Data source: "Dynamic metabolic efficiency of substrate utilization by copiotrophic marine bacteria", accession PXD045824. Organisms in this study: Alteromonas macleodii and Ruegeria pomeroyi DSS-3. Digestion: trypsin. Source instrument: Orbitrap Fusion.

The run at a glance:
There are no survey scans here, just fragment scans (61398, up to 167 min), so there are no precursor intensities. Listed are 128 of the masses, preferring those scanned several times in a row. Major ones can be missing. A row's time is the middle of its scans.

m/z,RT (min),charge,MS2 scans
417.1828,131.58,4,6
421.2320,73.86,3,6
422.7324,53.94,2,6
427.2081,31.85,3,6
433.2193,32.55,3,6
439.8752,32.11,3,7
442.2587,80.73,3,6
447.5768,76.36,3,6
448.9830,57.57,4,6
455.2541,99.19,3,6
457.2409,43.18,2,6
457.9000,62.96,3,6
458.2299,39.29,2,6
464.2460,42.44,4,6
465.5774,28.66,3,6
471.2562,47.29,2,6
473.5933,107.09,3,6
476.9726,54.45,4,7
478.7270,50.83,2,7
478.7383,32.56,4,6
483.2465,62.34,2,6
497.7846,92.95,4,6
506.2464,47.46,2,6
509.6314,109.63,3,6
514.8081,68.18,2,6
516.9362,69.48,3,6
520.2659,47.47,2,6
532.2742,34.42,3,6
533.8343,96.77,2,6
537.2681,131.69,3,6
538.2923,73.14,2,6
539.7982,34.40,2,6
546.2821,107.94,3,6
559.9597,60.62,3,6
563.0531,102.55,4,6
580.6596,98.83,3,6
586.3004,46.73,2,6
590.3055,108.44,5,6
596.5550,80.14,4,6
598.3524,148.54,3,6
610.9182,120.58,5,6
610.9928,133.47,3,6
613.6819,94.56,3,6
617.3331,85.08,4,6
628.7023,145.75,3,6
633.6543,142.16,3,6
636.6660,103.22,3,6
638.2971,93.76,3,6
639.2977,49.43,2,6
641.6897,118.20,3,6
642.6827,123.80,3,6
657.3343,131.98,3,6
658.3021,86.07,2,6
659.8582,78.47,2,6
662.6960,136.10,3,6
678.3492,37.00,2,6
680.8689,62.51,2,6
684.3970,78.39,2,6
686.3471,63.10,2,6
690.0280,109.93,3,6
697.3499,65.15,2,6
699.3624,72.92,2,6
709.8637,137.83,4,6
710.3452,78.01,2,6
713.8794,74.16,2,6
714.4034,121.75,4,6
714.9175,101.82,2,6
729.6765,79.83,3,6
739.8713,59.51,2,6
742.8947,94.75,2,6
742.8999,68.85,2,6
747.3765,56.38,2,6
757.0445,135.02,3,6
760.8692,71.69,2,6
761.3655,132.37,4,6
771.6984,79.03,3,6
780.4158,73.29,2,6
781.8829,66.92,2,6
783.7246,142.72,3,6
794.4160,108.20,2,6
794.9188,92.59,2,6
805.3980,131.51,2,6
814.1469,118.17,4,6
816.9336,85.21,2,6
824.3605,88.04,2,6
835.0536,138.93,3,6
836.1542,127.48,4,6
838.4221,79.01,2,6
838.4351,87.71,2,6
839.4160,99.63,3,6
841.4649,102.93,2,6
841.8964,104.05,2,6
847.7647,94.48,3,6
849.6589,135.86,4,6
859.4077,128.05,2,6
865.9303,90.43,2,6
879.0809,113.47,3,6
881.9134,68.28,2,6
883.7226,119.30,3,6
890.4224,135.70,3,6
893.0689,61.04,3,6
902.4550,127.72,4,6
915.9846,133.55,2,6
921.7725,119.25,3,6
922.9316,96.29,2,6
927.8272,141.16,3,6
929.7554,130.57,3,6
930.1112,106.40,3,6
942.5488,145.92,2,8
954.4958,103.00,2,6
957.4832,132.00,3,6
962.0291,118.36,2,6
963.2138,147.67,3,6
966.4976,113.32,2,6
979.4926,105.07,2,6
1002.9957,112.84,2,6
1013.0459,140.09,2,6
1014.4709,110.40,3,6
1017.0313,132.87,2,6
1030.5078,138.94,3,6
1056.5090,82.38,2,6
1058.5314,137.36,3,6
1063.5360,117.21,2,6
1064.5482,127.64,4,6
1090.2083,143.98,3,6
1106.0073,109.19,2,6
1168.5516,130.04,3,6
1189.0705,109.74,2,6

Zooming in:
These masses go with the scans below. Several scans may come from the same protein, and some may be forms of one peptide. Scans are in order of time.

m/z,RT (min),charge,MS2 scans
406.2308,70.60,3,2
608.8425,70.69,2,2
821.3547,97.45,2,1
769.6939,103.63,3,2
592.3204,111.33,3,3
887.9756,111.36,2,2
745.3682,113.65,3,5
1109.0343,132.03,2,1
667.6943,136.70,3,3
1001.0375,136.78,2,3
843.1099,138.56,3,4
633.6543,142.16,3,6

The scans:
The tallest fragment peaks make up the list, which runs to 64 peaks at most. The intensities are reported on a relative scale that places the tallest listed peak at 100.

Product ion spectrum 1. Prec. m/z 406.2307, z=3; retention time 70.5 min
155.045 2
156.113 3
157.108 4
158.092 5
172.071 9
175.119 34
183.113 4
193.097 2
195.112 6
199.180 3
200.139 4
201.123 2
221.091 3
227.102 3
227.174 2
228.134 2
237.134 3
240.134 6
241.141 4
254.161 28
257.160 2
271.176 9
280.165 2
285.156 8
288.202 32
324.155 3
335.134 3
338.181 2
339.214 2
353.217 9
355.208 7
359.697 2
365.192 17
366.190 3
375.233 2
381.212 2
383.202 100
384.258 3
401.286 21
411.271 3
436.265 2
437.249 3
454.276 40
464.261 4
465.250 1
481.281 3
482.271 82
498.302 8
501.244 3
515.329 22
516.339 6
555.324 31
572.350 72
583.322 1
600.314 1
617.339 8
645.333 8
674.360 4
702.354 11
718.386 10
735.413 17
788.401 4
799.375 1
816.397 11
Match: RPEVYGNLLR (prob. 99%)
From: Phosphoenolpyruvate carboxykinase (ATP) (pckA, Q5LVJ2)
Ion assignments: y1-H2O+ (157.108); y1-NH3+ (158.092); GN internal (172.071); y1+ (175.119); YG-CO internal (193.097); LL-CO internal (199.180); NL-CO internal (200.139); YG internal (221.091); PE internal (227.102); LL internal (227.174); NL internal (228.134); b2-NH3+ (237.134); b2+ (254.161); y2-NH3+ (271.176); GNL internal (285.156); y2+ (288.202); YGN internal (335.134); a3+ (355.208); y6-NH3++ (359.697); b3-H2O+ (365.192); b3+ (383.202); y3-NH3+ (384.258); y3+ (401.286); a4+ (454.276); b4-H2O+ (464.261); b8++ (465.250); b4+ (482.271); y4-NH3+ (498.302); y4+ (515.329); y5-NH3+ (555.324); y5+ (572.350); a5+ (617.339); b5+ (645.333); a6+ (674.360); b6+ (702.354); y6-NH3+ (718.386); y6+ (735.413); a7+ (788.401); b7-NH3+ (799.375); b7+ (816.397)

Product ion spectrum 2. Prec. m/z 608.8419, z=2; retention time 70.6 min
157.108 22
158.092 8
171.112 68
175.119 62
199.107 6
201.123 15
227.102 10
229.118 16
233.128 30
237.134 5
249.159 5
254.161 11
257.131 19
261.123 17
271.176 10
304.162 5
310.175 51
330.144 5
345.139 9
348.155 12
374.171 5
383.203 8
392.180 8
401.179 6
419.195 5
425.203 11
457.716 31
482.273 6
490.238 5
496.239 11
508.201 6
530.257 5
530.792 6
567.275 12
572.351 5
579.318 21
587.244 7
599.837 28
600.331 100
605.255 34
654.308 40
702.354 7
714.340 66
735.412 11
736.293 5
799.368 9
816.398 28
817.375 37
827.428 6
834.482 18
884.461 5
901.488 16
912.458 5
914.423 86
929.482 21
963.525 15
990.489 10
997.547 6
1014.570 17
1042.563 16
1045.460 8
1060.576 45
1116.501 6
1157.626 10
Same neutral mass as scan 1, at another charge and at about the same time. The peaks in common include that scan's b2+, b3+, b4+, b6+, b7+, y1+, y5+ and y6+.
Match: RPEVYGNLLR (prob. 99%)
From: Phosphoenolpyruvate carboxykinase (ATP) (pckA, Q5LVJ2)
Ion assignments: y1-H2O+ (157.108); y1-NH3+ (158.092); y1+ (175.119); b2-NH3+ (237.134); b2+ (254.161); y2-NH3+ (271.176); EVY-H2O internal (374.171); b3+ (383.203); EVY internal (392.180); b4+ (482.273); y9++ (530.792); y5+ (572.351); prec-H2O++ (599.837); prec-NH3++ (600.331); b6+ (702.354); y6+ (735.412); b7-NH3+ (799.368); b7+ (816.398); y7+ (834.482); a8+ (901.488); b8-NH3+ (912.458); b8+ (929.482); y8+ (963.525); a9+ (1014.570); b9+ (1042.563); y9+ (1060.576)
Probably mixed in: VAMPYSAADYK (2+), giving b2+ (171.112); y2+ (310.175); y3+ (425.203); y4+ (496.239); y5+ (567.275); y6+ (654.308); y7+ (817.375); y8+ (914.423); y9+ (1045.460); y10+ (1116.501)

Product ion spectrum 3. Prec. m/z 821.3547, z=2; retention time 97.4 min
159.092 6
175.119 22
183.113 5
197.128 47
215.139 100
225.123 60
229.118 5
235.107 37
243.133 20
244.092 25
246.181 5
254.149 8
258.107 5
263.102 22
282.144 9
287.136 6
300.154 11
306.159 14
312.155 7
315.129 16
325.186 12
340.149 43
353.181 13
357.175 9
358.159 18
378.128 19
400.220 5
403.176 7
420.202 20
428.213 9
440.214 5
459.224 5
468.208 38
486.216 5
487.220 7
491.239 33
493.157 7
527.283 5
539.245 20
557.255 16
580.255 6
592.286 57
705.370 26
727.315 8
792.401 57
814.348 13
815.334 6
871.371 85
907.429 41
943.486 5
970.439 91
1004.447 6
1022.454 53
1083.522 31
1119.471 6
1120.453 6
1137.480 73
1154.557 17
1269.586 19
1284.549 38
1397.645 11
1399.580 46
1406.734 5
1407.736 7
Match: ELDFDDDSLTANMR (prob. 99%)
From: Phosphoenolpyruvate carboxykinase (ATP) (pckA, Q5LVJ2)
Ion assignments: y1+ (175.119); a2+ (215.139); b2-H2O+ (225.123); LD internal (229.118); DF-CO internal (235.107); b2+ (243.133); DF internal (263.102); TAN internal (287.136); y2+ (306.159); b3-H2O+ (340.149); b3+ (358.159); DFD internal (378.128); LTAN internal (400.220); y3-NH3+ (403.176); y3+ (420.202); b4-H2O+ (487.220); y4+ (491.239); DFDD internal (493.157); y5+ (592.286); y6+ (705.370); y7+ (792.401); y8+ (907.429); y9-H2O+ (1004.447); y9+ (1022.454); y10-H2O+ (1119.471); y10-NH3+ (1120.453); y10+ (1137.480); y11+ (1284.549); y12+ (1399.580)
Probably mixed in: ELGADAIVGSFC(+57.02)GTSR (2+), giving b3+ (300.154); b5+ (486.216); b6+ (557.255); y6+ (727.315); y7+ (814.348); y8+ (871.371); y9+ (970.439); y10+ (1083.522); y11+ (1154.557); y12+ (1269.586); y14+ (1397.645)

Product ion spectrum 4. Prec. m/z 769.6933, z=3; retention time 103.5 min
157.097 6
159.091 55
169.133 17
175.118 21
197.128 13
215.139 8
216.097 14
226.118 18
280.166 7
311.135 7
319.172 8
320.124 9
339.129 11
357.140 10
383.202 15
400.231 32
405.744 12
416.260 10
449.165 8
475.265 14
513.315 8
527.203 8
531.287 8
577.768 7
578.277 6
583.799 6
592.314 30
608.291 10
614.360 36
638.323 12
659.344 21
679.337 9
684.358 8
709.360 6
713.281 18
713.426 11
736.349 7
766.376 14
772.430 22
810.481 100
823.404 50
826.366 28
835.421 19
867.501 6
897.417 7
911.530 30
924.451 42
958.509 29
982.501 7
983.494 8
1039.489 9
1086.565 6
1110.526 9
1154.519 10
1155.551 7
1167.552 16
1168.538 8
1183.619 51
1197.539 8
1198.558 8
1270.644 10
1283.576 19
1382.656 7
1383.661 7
Match: HGATC(+57.02)WLVNTGWTGGAYGVGSR (prob. 99%)
From: Phosphoenolpyruvate carboxykinase (ATP) (pckA, Q5LVJ2)
Ion assignments: Imm-W (159.091); y1+ (175.118); TGG internal (216.097); y3+ (319.172); b6++ (357.140); y4-H2O+ (400.231); y5+ (475.265); b5+ (527.203); y6+ (638.323); y7+ (709.360); b6+ (713.281); y8+ (766.376); y9+ (823.404); b7+ (826.366); y10+ (924.451); y11+ (1110.526); y12+ (1167.552); b11+ (1197.539)

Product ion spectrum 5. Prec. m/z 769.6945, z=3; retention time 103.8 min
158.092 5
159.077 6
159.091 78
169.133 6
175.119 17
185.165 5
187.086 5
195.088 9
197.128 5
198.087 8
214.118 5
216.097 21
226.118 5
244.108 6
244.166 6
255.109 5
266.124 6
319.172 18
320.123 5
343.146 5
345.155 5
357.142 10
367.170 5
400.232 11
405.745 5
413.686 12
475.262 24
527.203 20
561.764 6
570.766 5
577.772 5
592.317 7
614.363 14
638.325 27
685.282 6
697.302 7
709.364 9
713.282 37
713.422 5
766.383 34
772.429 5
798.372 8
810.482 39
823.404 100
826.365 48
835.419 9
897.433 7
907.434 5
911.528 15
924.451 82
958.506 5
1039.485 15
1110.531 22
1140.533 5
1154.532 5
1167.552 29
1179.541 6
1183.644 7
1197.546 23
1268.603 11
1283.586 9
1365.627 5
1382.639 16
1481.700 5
Same precursor as scan 4 and at about the same time. The peaks in common include scan 4's y5+, y6+, y7+, y8+, y9+, y10+, y11+ and y12+.
Match: HGATC(+57.02)WLVNTGWTGGAYGVGSR (prob. 99%)
From: Phosphoenolpyruvate carboxykinase (ATP) (pckA, Q5LVJ2)
Ion assignments: y1-NH3+ (158.092); TG internal (159.077); Imm-W (159.091); y1+ (175.119); b2+ (195.088); NT-H2O internal (198.087); VN internal (214.118); NT internal (216.097); GW internal (244.108); b3+ (266.124); y3+ (319.172); TGW internal (345.155); b6++ (357.142); b4+ (367.170); y4-H2O+ (400.232); b7++ (413.686); y5+ (475.262); b5+ (527.203); b10-H2O++ (561.764); b10++ (570.766); y6+ (638.325); a6+ (685.282); y7+ (709.364); b6+ (713.282); y8+ (766.383); a7+ (798.372); y9+ (823.404); b7+ (826.365); y10+ (924.451); b9+ (1039.485); y11+ (1110.531); b10+ (1140.533); y12+ (1167.552); b11-H2O+ (1179.541); b11+ (1197.546); y13+ (1268.603); y14+ (1382.639); y15+ (1481.700)

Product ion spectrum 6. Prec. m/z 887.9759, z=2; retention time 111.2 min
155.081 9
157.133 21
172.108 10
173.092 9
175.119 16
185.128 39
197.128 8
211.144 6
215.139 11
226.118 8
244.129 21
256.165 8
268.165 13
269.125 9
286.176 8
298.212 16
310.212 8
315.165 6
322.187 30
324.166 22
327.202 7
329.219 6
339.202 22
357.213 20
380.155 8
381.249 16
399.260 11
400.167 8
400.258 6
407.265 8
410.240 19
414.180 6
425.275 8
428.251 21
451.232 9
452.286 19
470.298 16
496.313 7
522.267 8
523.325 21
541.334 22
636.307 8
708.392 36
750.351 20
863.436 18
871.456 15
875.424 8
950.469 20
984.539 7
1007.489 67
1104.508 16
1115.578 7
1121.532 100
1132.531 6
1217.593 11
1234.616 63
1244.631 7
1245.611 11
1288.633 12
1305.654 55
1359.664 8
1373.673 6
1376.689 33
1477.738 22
Match: ALLTAALNGSLNNAEFR (prob. 99%)
From: Phosphoenolpyruvate carboxykinase (ATP) (pckA, Q5LVJ2)
Ion assignments: TA-H2O internal (155.081); a2+ (157.133); TA internal (173.092); y1+ (175.119); b2+ (185.128); LT-H2O internal (197.128); LT internal (215.139); TAA-H2O internal (226.118); TAA internal (244.129); AAL internal (256.165); LTA-H2O internal (268.165); LTA internal (286.176); b3+ (298.212); SLN internal (315.165); y2+ (322.187); LTAA internal (357.213); b4-H2O+ (381.249); b4+ (399.260); y3+ (451.232); b5-H2O+ (452.286); b5+ (470.298); y4+ (522.267); b6-H2O+ (523.325); b6+ (541.334); y5+ (636.307); y6+ (750.351); y7+ (863.436); y8+ (950.469); y9+ (1007.489); y10-NH3+ (1104.508); y10+ (1121.532); y11-NH3+ (1217.593); y11+ (1234.616); y12-NH3+ (1288.633); y12+ (1305.654); y13-NH3+ (1359.664); y13+ (1376.689); y14+ (1477.738)
Probably mixed in: GGPGMQEMLYPTSYLK (2+), giving b4+ (269.125); b5+ (400.167); y6+ (708.392); y7+ (871.456); y8+ (984.539); y9+ (1115.578); y10+ (1244.631)

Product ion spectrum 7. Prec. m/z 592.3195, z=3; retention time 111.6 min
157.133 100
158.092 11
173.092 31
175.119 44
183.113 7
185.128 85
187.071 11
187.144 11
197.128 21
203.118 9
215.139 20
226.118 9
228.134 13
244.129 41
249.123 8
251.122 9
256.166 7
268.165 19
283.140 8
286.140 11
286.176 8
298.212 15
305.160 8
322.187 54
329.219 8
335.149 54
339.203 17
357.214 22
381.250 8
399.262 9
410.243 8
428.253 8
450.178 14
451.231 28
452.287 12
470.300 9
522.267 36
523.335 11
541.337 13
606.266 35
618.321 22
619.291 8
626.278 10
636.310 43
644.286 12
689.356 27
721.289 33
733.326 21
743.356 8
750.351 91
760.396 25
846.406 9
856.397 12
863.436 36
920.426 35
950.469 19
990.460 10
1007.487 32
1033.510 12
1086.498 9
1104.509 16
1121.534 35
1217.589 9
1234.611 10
The same neutral mass as scan 6, in a different charge state and at about the same time. Shared peaks include that scan's y4+, y5+, y6+, y7+, y8+, y9+, y10+ and y11+.
Match: ALLTAALNGSLNNAEFR (prob. 99%)
From: Phosphoenolpyruvate carboxykinase (ATP) (pckA, Q5LVJ2)
Ion assignments: a2+ (157.133); y1-NH3+ (158.092); y1+ (175.119); b2+ (185.128); LT-CO internal (187.144); LT-H2O internal (197.128); LT internal (215.139); y3++ (226.118); LN internal (228.134); AAL internal (256.166); LTA-H2O internal (268.165); LTA internal (286.176); b3+ (298.212); y2-NH3+ (305.160); y2+ (322.187); LTAA internal (357.214); b4-H2O+ (381.250); b4+ (399.262); y3+ (451.231); b5-H2O+ (452.287); b5+ (470.300); y4+ (522.267); b6+ (541.337); y5+ (636.310); y6-NH3+ (733.326); y6+ (750.351); y7-NH3+ (846.406); y7+ (863.436); y8+ (950.469); y9-NH3+ (990.460); y9+ (1007.487); y10-NH3+ (1104.509); y10+ (1121.534); y11-NH3+ (1217.589); y11+ (1234.611)
Probably mixed in: TAADVDAVIC(+57.02)AASNLER (3+), giving b2+ (173.092); b3+ (244.129); y5+ (618.321); b7+ (644.286); y6+ (689.356); b8+ (743.356); y7+ (760.396); y8+ (920.426); y9+ (1033.510)

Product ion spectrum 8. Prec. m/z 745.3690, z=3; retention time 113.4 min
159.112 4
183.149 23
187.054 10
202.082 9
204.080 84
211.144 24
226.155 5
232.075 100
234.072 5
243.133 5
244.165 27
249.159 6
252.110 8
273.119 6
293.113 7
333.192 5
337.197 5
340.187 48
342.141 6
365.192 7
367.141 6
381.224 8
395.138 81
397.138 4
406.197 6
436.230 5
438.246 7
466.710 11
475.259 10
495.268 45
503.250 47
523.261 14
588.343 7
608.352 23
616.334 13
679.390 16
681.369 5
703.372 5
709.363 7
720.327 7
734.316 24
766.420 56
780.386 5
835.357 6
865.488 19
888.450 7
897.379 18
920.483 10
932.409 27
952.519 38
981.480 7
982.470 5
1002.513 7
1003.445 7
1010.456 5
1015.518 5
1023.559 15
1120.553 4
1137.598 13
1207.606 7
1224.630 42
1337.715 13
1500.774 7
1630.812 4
Match: C(+57.02)AYPLEYISNASVSALGGHPK (prob. 99%)
From: Phosphoenolpyruvate carboxykinase (ATP) (pckA, Q5LVJ2)
Ion assignments: PL-CO internal (183.149); SN internal (202.082); a2+ (204.080); PL internal (211.144); y2-H2O+ (226.155); b2+ (232.075); LE internal (243.133); y2+ (244.165); GGH internal (252.110); SNA internal (273.119); EY internal (293.113); PLE internal (340.187); LGGH internal (365.192); a3+ (367.141); y3+ (381.224); b3+ (395.138); LEY internal (406.197); y4+ (438.246); y5+ (495.268); YPLE internal (503.250); y6+ (608.352); PLEYI internal (616.334); y7+ (679.390); b6+ (734.316); y8+ (766.420); y9+ (865.488); b7+ (897.379); y18++ (920.483); y10+ (952.519); a8+ (982.470); b8+ (1010.456); y11+ (1023.559); y12+ (1137.598); y13-NH3+ (1207.606); y13+ (1224.630); y14+ (1337.715); y15+ (1500.774)

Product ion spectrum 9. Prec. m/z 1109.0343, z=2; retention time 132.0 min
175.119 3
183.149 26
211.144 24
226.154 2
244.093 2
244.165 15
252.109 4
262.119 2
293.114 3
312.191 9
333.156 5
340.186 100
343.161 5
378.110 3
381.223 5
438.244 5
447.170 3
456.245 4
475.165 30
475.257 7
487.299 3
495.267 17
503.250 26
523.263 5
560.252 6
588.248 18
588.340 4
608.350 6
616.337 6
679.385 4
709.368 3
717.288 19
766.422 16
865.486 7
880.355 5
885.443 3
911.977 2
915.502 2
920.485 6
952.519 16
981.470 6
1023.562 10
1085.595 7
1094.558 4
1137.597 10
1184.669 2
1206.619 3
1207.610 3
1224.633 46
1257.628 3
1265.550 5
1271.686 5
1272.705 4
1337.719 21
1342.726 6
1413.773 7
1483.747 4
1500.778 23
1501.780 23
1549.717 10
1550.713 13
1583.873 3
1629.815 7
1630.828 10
Against scan 8, this peptide measures about 17.03 Da lighter. Shared peaks include scan 8's y9+, y10+, y11+, y12+, y13+, y14+, y15+ and y18++. Shifted by that mass: that scan's b3+ to 378.110, b6+ to 717.288, b7+ to 880.355.
Match: C(+39.99)AYPLEYISNASVSALGGHPK (prob. 70%)
From: Phosphoenolpyruvate carboxykinase (ATP) (pckA, Q5LVJ2), if the peptide is right
Ion assignments: PL-CO internal (183.149); PL internal (211.144); y2-H2O+ (226.154); y2+ (244.165); GGH internal (252.109); EY internal (293.114); PLE internal (340.186); b3+ (378.110); y3+ (381.223); y4+ (438.244); a4+ (447.170); b4+ (475.165); y5+ (495.267); YPLE internal (503.250); a5+ (560.252); b5+ (588.248); y6+ (608.350); PLEYI internal (616.337); y7+ (679.385); b6+ (717.288); y8+ (766.422); y9+ (865.486); b7+ (880.355); y18-NH3++ (911.977); y18++ (920.485); y10+ (952.519); y11+ (1023.562); y12+ (1137.597); y13-H2O+ (1206.619); y13-NH3+ (1207.610); y13+ (1224.633); b11+ (1265.550); y14+ (1337.719); y15-NH3+ (1483.747); y15+ (1500.778); y15+ M+1 (1501.780); y16+ (1629.815); y16+ M+1 (1630.828)

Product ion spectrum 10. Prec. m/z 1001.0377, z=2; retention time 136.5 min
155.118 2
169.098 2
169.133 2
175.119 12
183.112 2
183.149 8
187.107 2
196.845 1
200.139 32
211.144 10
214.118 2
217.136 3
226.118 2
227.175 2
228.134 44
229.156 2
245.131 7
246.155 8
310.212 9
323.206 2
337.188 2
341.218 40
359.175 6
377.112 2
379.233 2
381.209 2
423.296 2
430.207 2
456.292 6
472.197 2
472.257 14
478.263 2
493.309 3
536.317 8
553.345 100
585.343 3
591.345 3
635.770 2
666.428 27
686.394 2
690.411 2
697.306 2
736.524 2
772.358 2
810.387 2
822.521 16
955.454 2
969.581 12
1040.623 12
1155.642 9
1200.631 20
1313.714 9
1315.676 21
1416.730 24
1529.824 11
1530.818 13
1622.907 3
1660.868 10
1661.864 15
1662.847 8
Match: NIIMLTC(+57.02)DAFGVLPPIAR (prob. 99%)
From: Phosphoenolpyruvate carboxykinase (ATP) (pckA, Q5LVJ2)
Ion assignments: y1+ (175.119); LP-CO internal (183.149); a2+ (200.139); LP internal (211.144); IM-CO internal (217.136); II internal (227.175); b2+ (228.134); IM internal (245.131); y2+ (246.155); VLP internal (310.212); b3-H2O+ (323.206); b3+ (341.218); TC(+57.02)D internal (377.112); PPIA internal (379.233); y4+ (456.292); b4+ (472.257); y5-NH3+ (536.317); y5+ (553.345); b5+ (585.343); y6+ (666.428); b6+ (686.394); y8+ (822.521); y9+ (969.581); y10+ (1040.623); y11+ (1155.642); y12+ (1315.676); y13+ (1416.730); y14+ (1529.824); y14+ M+1 (1530.818); y15+ (1660.868); y15+ M+1 (1661.864)

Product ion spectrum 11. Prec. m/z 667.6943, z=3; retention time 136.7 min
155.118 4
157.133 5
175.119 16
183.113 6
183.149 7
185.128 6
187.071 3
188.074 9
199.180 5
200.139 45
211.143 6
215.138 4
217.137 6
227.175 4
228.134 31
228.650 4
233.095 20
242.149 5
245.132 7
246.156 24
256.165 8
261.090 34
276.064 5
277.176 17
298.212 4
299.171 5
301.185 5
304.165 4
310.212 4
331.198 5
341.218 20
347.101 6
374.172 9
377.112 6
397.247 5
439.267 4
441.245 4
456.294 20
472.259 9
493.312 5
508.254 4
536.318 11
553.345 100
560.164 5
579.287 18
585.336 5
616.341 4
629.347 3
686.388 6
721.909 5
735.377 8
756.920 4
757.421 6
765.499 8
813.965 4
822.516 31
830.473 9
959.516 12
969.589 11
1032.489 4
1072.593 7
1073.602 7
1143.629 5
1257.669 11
Same neutral mass as scan 10, at another charge and at about the same time. Shared peaks include scan 10's b5+, b6+, y1+, y2+, y4+, y5+, y8+ and y9+.
Match: NIIMLTC(+57.02)DAFGVLPPIAR (prob. 99%)
From: Phosphoenolpyruvate carboxykinase (ATP) (pckA, Q5LVJ2)
Ion assignments: IA-CO internal (157.133); y1+ (175.119); LP-CO internal (183.149); IA internal (185.128); DA internal (187.071); II-CO internal (199.180); a2+ (200.139); LP internal (211.143); LT internal (215.138); IM-CO internal (217.137); II internal (227.175); b2+ (228.134); y4++ (228.650); IM internal (245.132); y2+ (246.156); C(+57.02)D internal (276.064); y5++ (277.176); FGV internal (304.165); VLP internal (310.212); b3+ (341.218); C(+57.02)DA internal (347.101); TC(+57.02)D internal (377.112); y4-NH3+ (439.267); y4+ (456.294); b4+ (472.259); y5-NH3+ (536.318); y5+ (553.345); b5+ (585.336); b6+ (686.388); y7+ (765.499); y8+ (822.516); y9+ (969.589); b9+ (1032.489)

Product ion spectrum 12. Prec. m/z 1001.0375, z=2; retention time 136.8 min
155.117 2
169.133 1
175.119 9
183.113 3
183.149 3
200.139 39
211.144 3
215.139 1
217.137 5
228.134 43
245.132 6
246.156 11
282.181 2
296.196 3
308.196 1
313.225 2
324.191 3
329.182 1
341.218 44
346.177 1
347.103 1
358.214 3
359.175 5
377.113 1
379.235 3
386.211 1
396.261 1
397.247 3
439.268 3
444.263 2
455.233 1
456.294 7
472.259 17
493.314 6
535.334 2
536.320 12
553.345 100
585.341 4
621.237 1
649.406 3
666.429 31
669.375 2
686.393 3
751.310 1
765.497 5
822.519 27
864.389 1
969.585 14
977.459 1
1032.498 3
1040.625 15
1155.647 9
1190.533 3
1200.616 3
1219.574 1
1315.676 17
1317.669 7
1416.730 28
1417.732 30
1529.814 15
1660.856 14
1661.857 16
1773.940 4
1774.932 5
Same precursor as scan 10 and at about the same time. The peaks in common include scan 10's y8+, y9+, y10+, y11+, y12+, y13+, y14+ and y15+.
Match: NIIMLTC(+57.02)DAFGVLPPIAR (prob. 99%)
From: Phosphoenolpyruvate carboxykinase (ATP) (pckA, Q5LVJ2)
Ion assignments: y1+ (175.119); LP-CO internal (183.149); a2+ (200.139); LP internal (211.144); LT internal (215.139); IM-CO internal (217.137); b2+ (228.134); IM internal (245.132); y2+ (246.156); PIA internal (282.181); LPP internal (308.196); a3+ (313.225); b3-NH3+ (324.191); b3+ (341.218); MLT internal (346.177); C(+57.02)DA internal (347.103); IIM internal (358.214); TC(+57.02)D internal (377.113); PPIA internal (379.235); y4-NH3+ (439.268); a4+ (444.263); b4-NH3+ (455.233); y4+ (456.294); b4+ (472.259); y5-NH3+ (536.320); y5+ (553.345); b5+ (585.341); y6-NH3+ (649.406); y6+ (666.429); b6+ (686.393); y7+ (765.497); y8+ (822.519); y9+ (969.585); y10+ (1040.625); y11+ (1155.647); y12+ (1315.676); y13+ (1416.730); y13+ M+1 (1417.732); y14+ (1529.814); y15+ (1660.856); y15+ M+1 (1661.857); y16+ (1773.940); y16+ M+1 (1774.932)

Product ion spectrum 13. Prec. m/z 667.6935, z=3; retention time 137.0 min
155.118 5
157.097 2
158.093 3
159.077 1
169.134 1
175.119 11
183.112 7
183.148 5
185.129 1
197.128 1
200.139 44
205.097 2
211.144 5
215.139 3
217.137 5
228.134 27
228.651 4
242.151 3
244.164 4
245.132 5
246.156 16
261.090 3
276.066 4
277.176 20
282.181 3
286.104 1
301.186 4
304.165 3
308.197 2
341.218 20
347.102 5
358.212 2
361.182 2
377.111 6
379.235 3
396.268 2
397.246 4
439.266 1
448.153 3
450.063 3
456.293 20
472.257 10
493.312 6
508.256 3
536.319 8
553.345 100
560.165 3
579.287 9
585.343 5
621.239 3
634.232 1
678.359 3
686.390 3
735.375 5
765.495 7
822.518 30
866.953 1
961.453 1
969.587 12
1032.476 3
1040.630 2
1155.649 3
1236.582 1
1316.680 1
Same neutral mass as scan 12, at another charge and at about the same time. Shared peaks include scan 12's y2+, y4+, y5+, y7+, y8+, y9+, y10+ and y11+.
Match: NIIMLTC(+57.02)DAFGVLPPIAR (prob. 99%)
From: Phosphoenolpyruvate carboxykinase (ATP) (pckA, Q5LVJ2)
Ion assignments: GV internal (157.097); y1-NH3+ (158.093); y1+ (175.119); LP-CO internal (183.148); IA internal (185.129); LT-H2O internal (197.128); a2+ (200.139); FG internal (205.097); LP internal (211.144); LT internal (215.139); IM-CO internal (217.137); b2+ (228.134); y4++ (228.651); IM internal (245.132); y2+ (246.156); C(+57.02)D internal (276.066); y5++ (277.176); PIA internal (282.181); FGV internal (304.165); LPP internal (308.197); b3+ (341.218); C(+57.02)DA internal (347.102); TC(+57.02)D internal (377.111); PPIA internal (379.235); y4-NH3+ (439.266); y4+ (456.293); b4+ (472.257); y5-NH3+ (536.319); y5+ (553.345); b5+ (585.343); b6+ (686.390); y7+ (765.495); y8+ (822.518); b8+ (961.453); y9+ (969.587); b9+ (1032.476); y10+ (1040.630); y11+ (1155.649); b11+ (1236.582)

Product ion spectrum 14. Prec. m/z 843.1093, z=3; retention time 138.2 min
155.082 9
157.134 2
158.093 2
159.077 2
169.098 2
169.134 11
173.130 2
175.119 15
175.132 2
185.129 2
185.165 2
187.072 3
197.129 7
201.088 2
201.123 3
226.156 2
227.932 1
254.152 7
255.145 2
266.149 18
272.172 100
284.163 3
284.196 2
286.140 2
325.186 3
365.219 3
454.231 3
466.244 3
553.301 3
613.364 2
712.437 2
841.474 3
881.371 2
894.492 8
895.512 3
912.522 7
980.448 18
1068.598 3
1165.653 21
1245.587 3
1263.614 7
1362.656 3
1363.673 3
Match: KDGNFGFDVPVSVPGVAEVLLDPR (prob. 90%)
From: Phosphoenolpyruvate carboxykinase (ATP) (pckA, Q5LVJ2)
Ion assignments: PG internal (155.082); y1-NH3+ (158.093); VP-CO internal (169.134); y1+ (175.119); VP internal (197.129); AE internal (201.088); VPG internal (254.152); y2-NH3+ (255.145); y2+ (272.172); PGVA internal (325.186); PGVAE internal (454.231); PGVAEV internal (553.301); y5+ (613.364); y6+ (712.437); y7+ (841.474); b8+ (881.371); y8-H2O+ (894.492); y8+ (912.522); b9+ (980.448); y10+ (1068.598); y11+ (1165.653); b12-H2O+ (1245.587); b12+ (1263.614); b13+ (1362.656)

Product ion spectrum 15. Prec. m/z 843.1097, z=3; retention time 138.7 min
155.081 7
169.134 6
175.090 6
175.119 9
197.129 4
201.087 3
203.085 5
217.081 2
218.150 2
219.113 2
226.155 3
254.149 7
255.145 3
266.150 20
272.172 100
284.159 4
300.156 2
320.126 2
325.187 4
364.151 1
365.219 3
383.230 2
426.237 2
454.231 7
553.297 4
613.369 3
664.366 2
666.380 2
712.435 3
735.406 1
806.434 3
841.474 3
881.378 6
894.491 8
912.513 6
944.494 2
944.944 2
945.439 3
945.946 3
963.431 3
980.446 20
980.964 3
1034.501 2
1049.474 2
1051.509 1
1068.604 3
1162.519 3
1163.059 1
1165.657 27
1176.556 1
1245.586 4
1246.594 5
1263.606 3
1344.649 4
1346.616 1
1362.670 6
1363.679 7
The same precursor as scan 14. The peaks in common include scan 14's y1+, y2+, y5+, y6+, y7+, y8+, y10+ and y11+.
Match: KDGNFGFDVPVSVPGVAEVLLDPR (prob. 99%)
From: Phosphoenolpyruvate carboxykinase (ATP) (pckA, Q5LVJ2)
Ion assignments: PG internal (155.081); VP-CO internal (169.134); y1+ (175.119); VP internal (197.129); AE internal (201.087); VPG internal (254.149); y2-NH3+ (255.145); PVS-H2O internal (266.150); y2+ (272.172); PVS internal (284.159); VAE internal (300.156); GFD internal (320.126); PGVA internal (325.187); VPVS internal (383.230); PGVAE internal (454.231); PGVAEV internal (553.297); y5+ (613.369); y6+ (712.435); y7+ (841.474); b8+ (881.378); y8+ (912.513); b9+ (980.446); y10+ (1068.604); y11+ (1165.657); b12-H2O+ (1245.586); b12-H2O+ M+1 (1246.594); b12+ (1263.606); b13-H2O+ (1344.649); b13+ (1362.670); b13+ M+1 (1363.679)

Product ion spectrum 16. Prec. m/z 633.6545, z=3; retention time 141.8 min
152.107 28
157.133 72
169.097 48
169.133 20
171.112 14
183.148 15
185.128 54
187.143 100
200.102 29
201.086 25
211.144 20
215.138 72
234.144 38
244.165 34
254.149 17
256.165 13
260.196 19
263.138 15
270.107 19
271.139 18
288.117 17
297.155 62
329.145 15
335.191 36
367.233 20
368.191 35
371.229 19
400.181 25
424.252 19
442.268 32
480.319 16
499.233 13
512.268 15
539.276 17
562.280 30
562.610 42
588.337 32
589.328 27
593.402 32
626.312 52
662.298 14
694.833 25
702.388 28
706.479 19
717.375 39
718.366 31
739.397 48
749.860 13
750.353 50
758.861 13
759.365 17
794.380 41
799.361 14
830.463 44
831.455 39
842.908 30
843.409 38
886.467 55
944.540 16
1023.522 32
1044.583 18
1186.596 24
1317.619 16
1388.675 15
Match: LTPAQAMYHFLSGFTSK (prob. 99%)
From: Phosphoenolpyruvate carboxykinase (ATP) (pckA, Q5LVJ2)
Ion assignments: a2+ (187.143); b2+ (215.138); y2+ (234.144); AQA internal (271.139); PAQ internal (297.155); y3+ (335.191); PAQA internal (368.191); PAQAM internal (499.233); y9++ (512.268); y5+ (539.276); y6+ (626.312); PAQAMY internal (662.298); y12++ (694.833); y7+ (739.397); y13-H2O++ (749.860); y13-NH3++ (750.353); y13++ (758.861); y13++ M+1 (759.365); y14++ (794.380); y15++ (842.908); y15++ M+1 (843.409); y8+ (886.467); y9+ (1023.522); y10+ (1186.596); y11+ (1317.619); y12+ (1388.675)

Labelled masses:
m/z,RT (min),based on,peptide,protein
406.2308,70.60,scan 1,RPEVYGNLLR,pckA
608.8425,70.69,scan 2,RPEVYGNLLR,pckA
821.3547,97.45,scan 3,ELDFDDDSLTANMR,pckA
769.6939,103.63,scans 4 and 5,HGATC(+57.02)WLVNTGWTGGAYGVGSR,pckA
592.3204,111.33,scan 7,ALLTAALNGSLNNAEFR,pckA
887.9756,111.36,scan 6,ALLTAALNGSLNNAEFR,pckA
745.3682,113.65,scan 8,C(+57.02)AYPLEYISNASVSALGGHPK,pckA
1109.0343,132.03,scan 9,C(+39.99)AYPLEYISNASVSALGGHPK (uncertain),"pckA, if the peptide is right"
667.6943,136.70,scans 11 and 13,NIIMLTC(+57.02)DAFGVLPPIAR,pckA
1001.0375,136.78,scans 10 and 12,NIIMLTC(+57.02)DAFGVLPPIAR,pckA
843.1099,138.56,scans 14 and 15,KDGNFGFDVPVSVPGVAEVLLDPR,pckA
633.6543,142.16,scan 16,LTPAQAMYHFLSGFTSK,pckA

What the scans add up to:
- Scans 1, 2, 3, 4, 5, 6, 7, 8, 10, 11, 12, 13, 14, 15 and 16: 8 peptides of Phosphoenolpyruvate carboxykinase (ATP) (pckA, Q5LVJ2). These scans cover residues 311-380, 407-416, 422-443 and 451-491 of its 532 residues. Scan 9 may belong here too.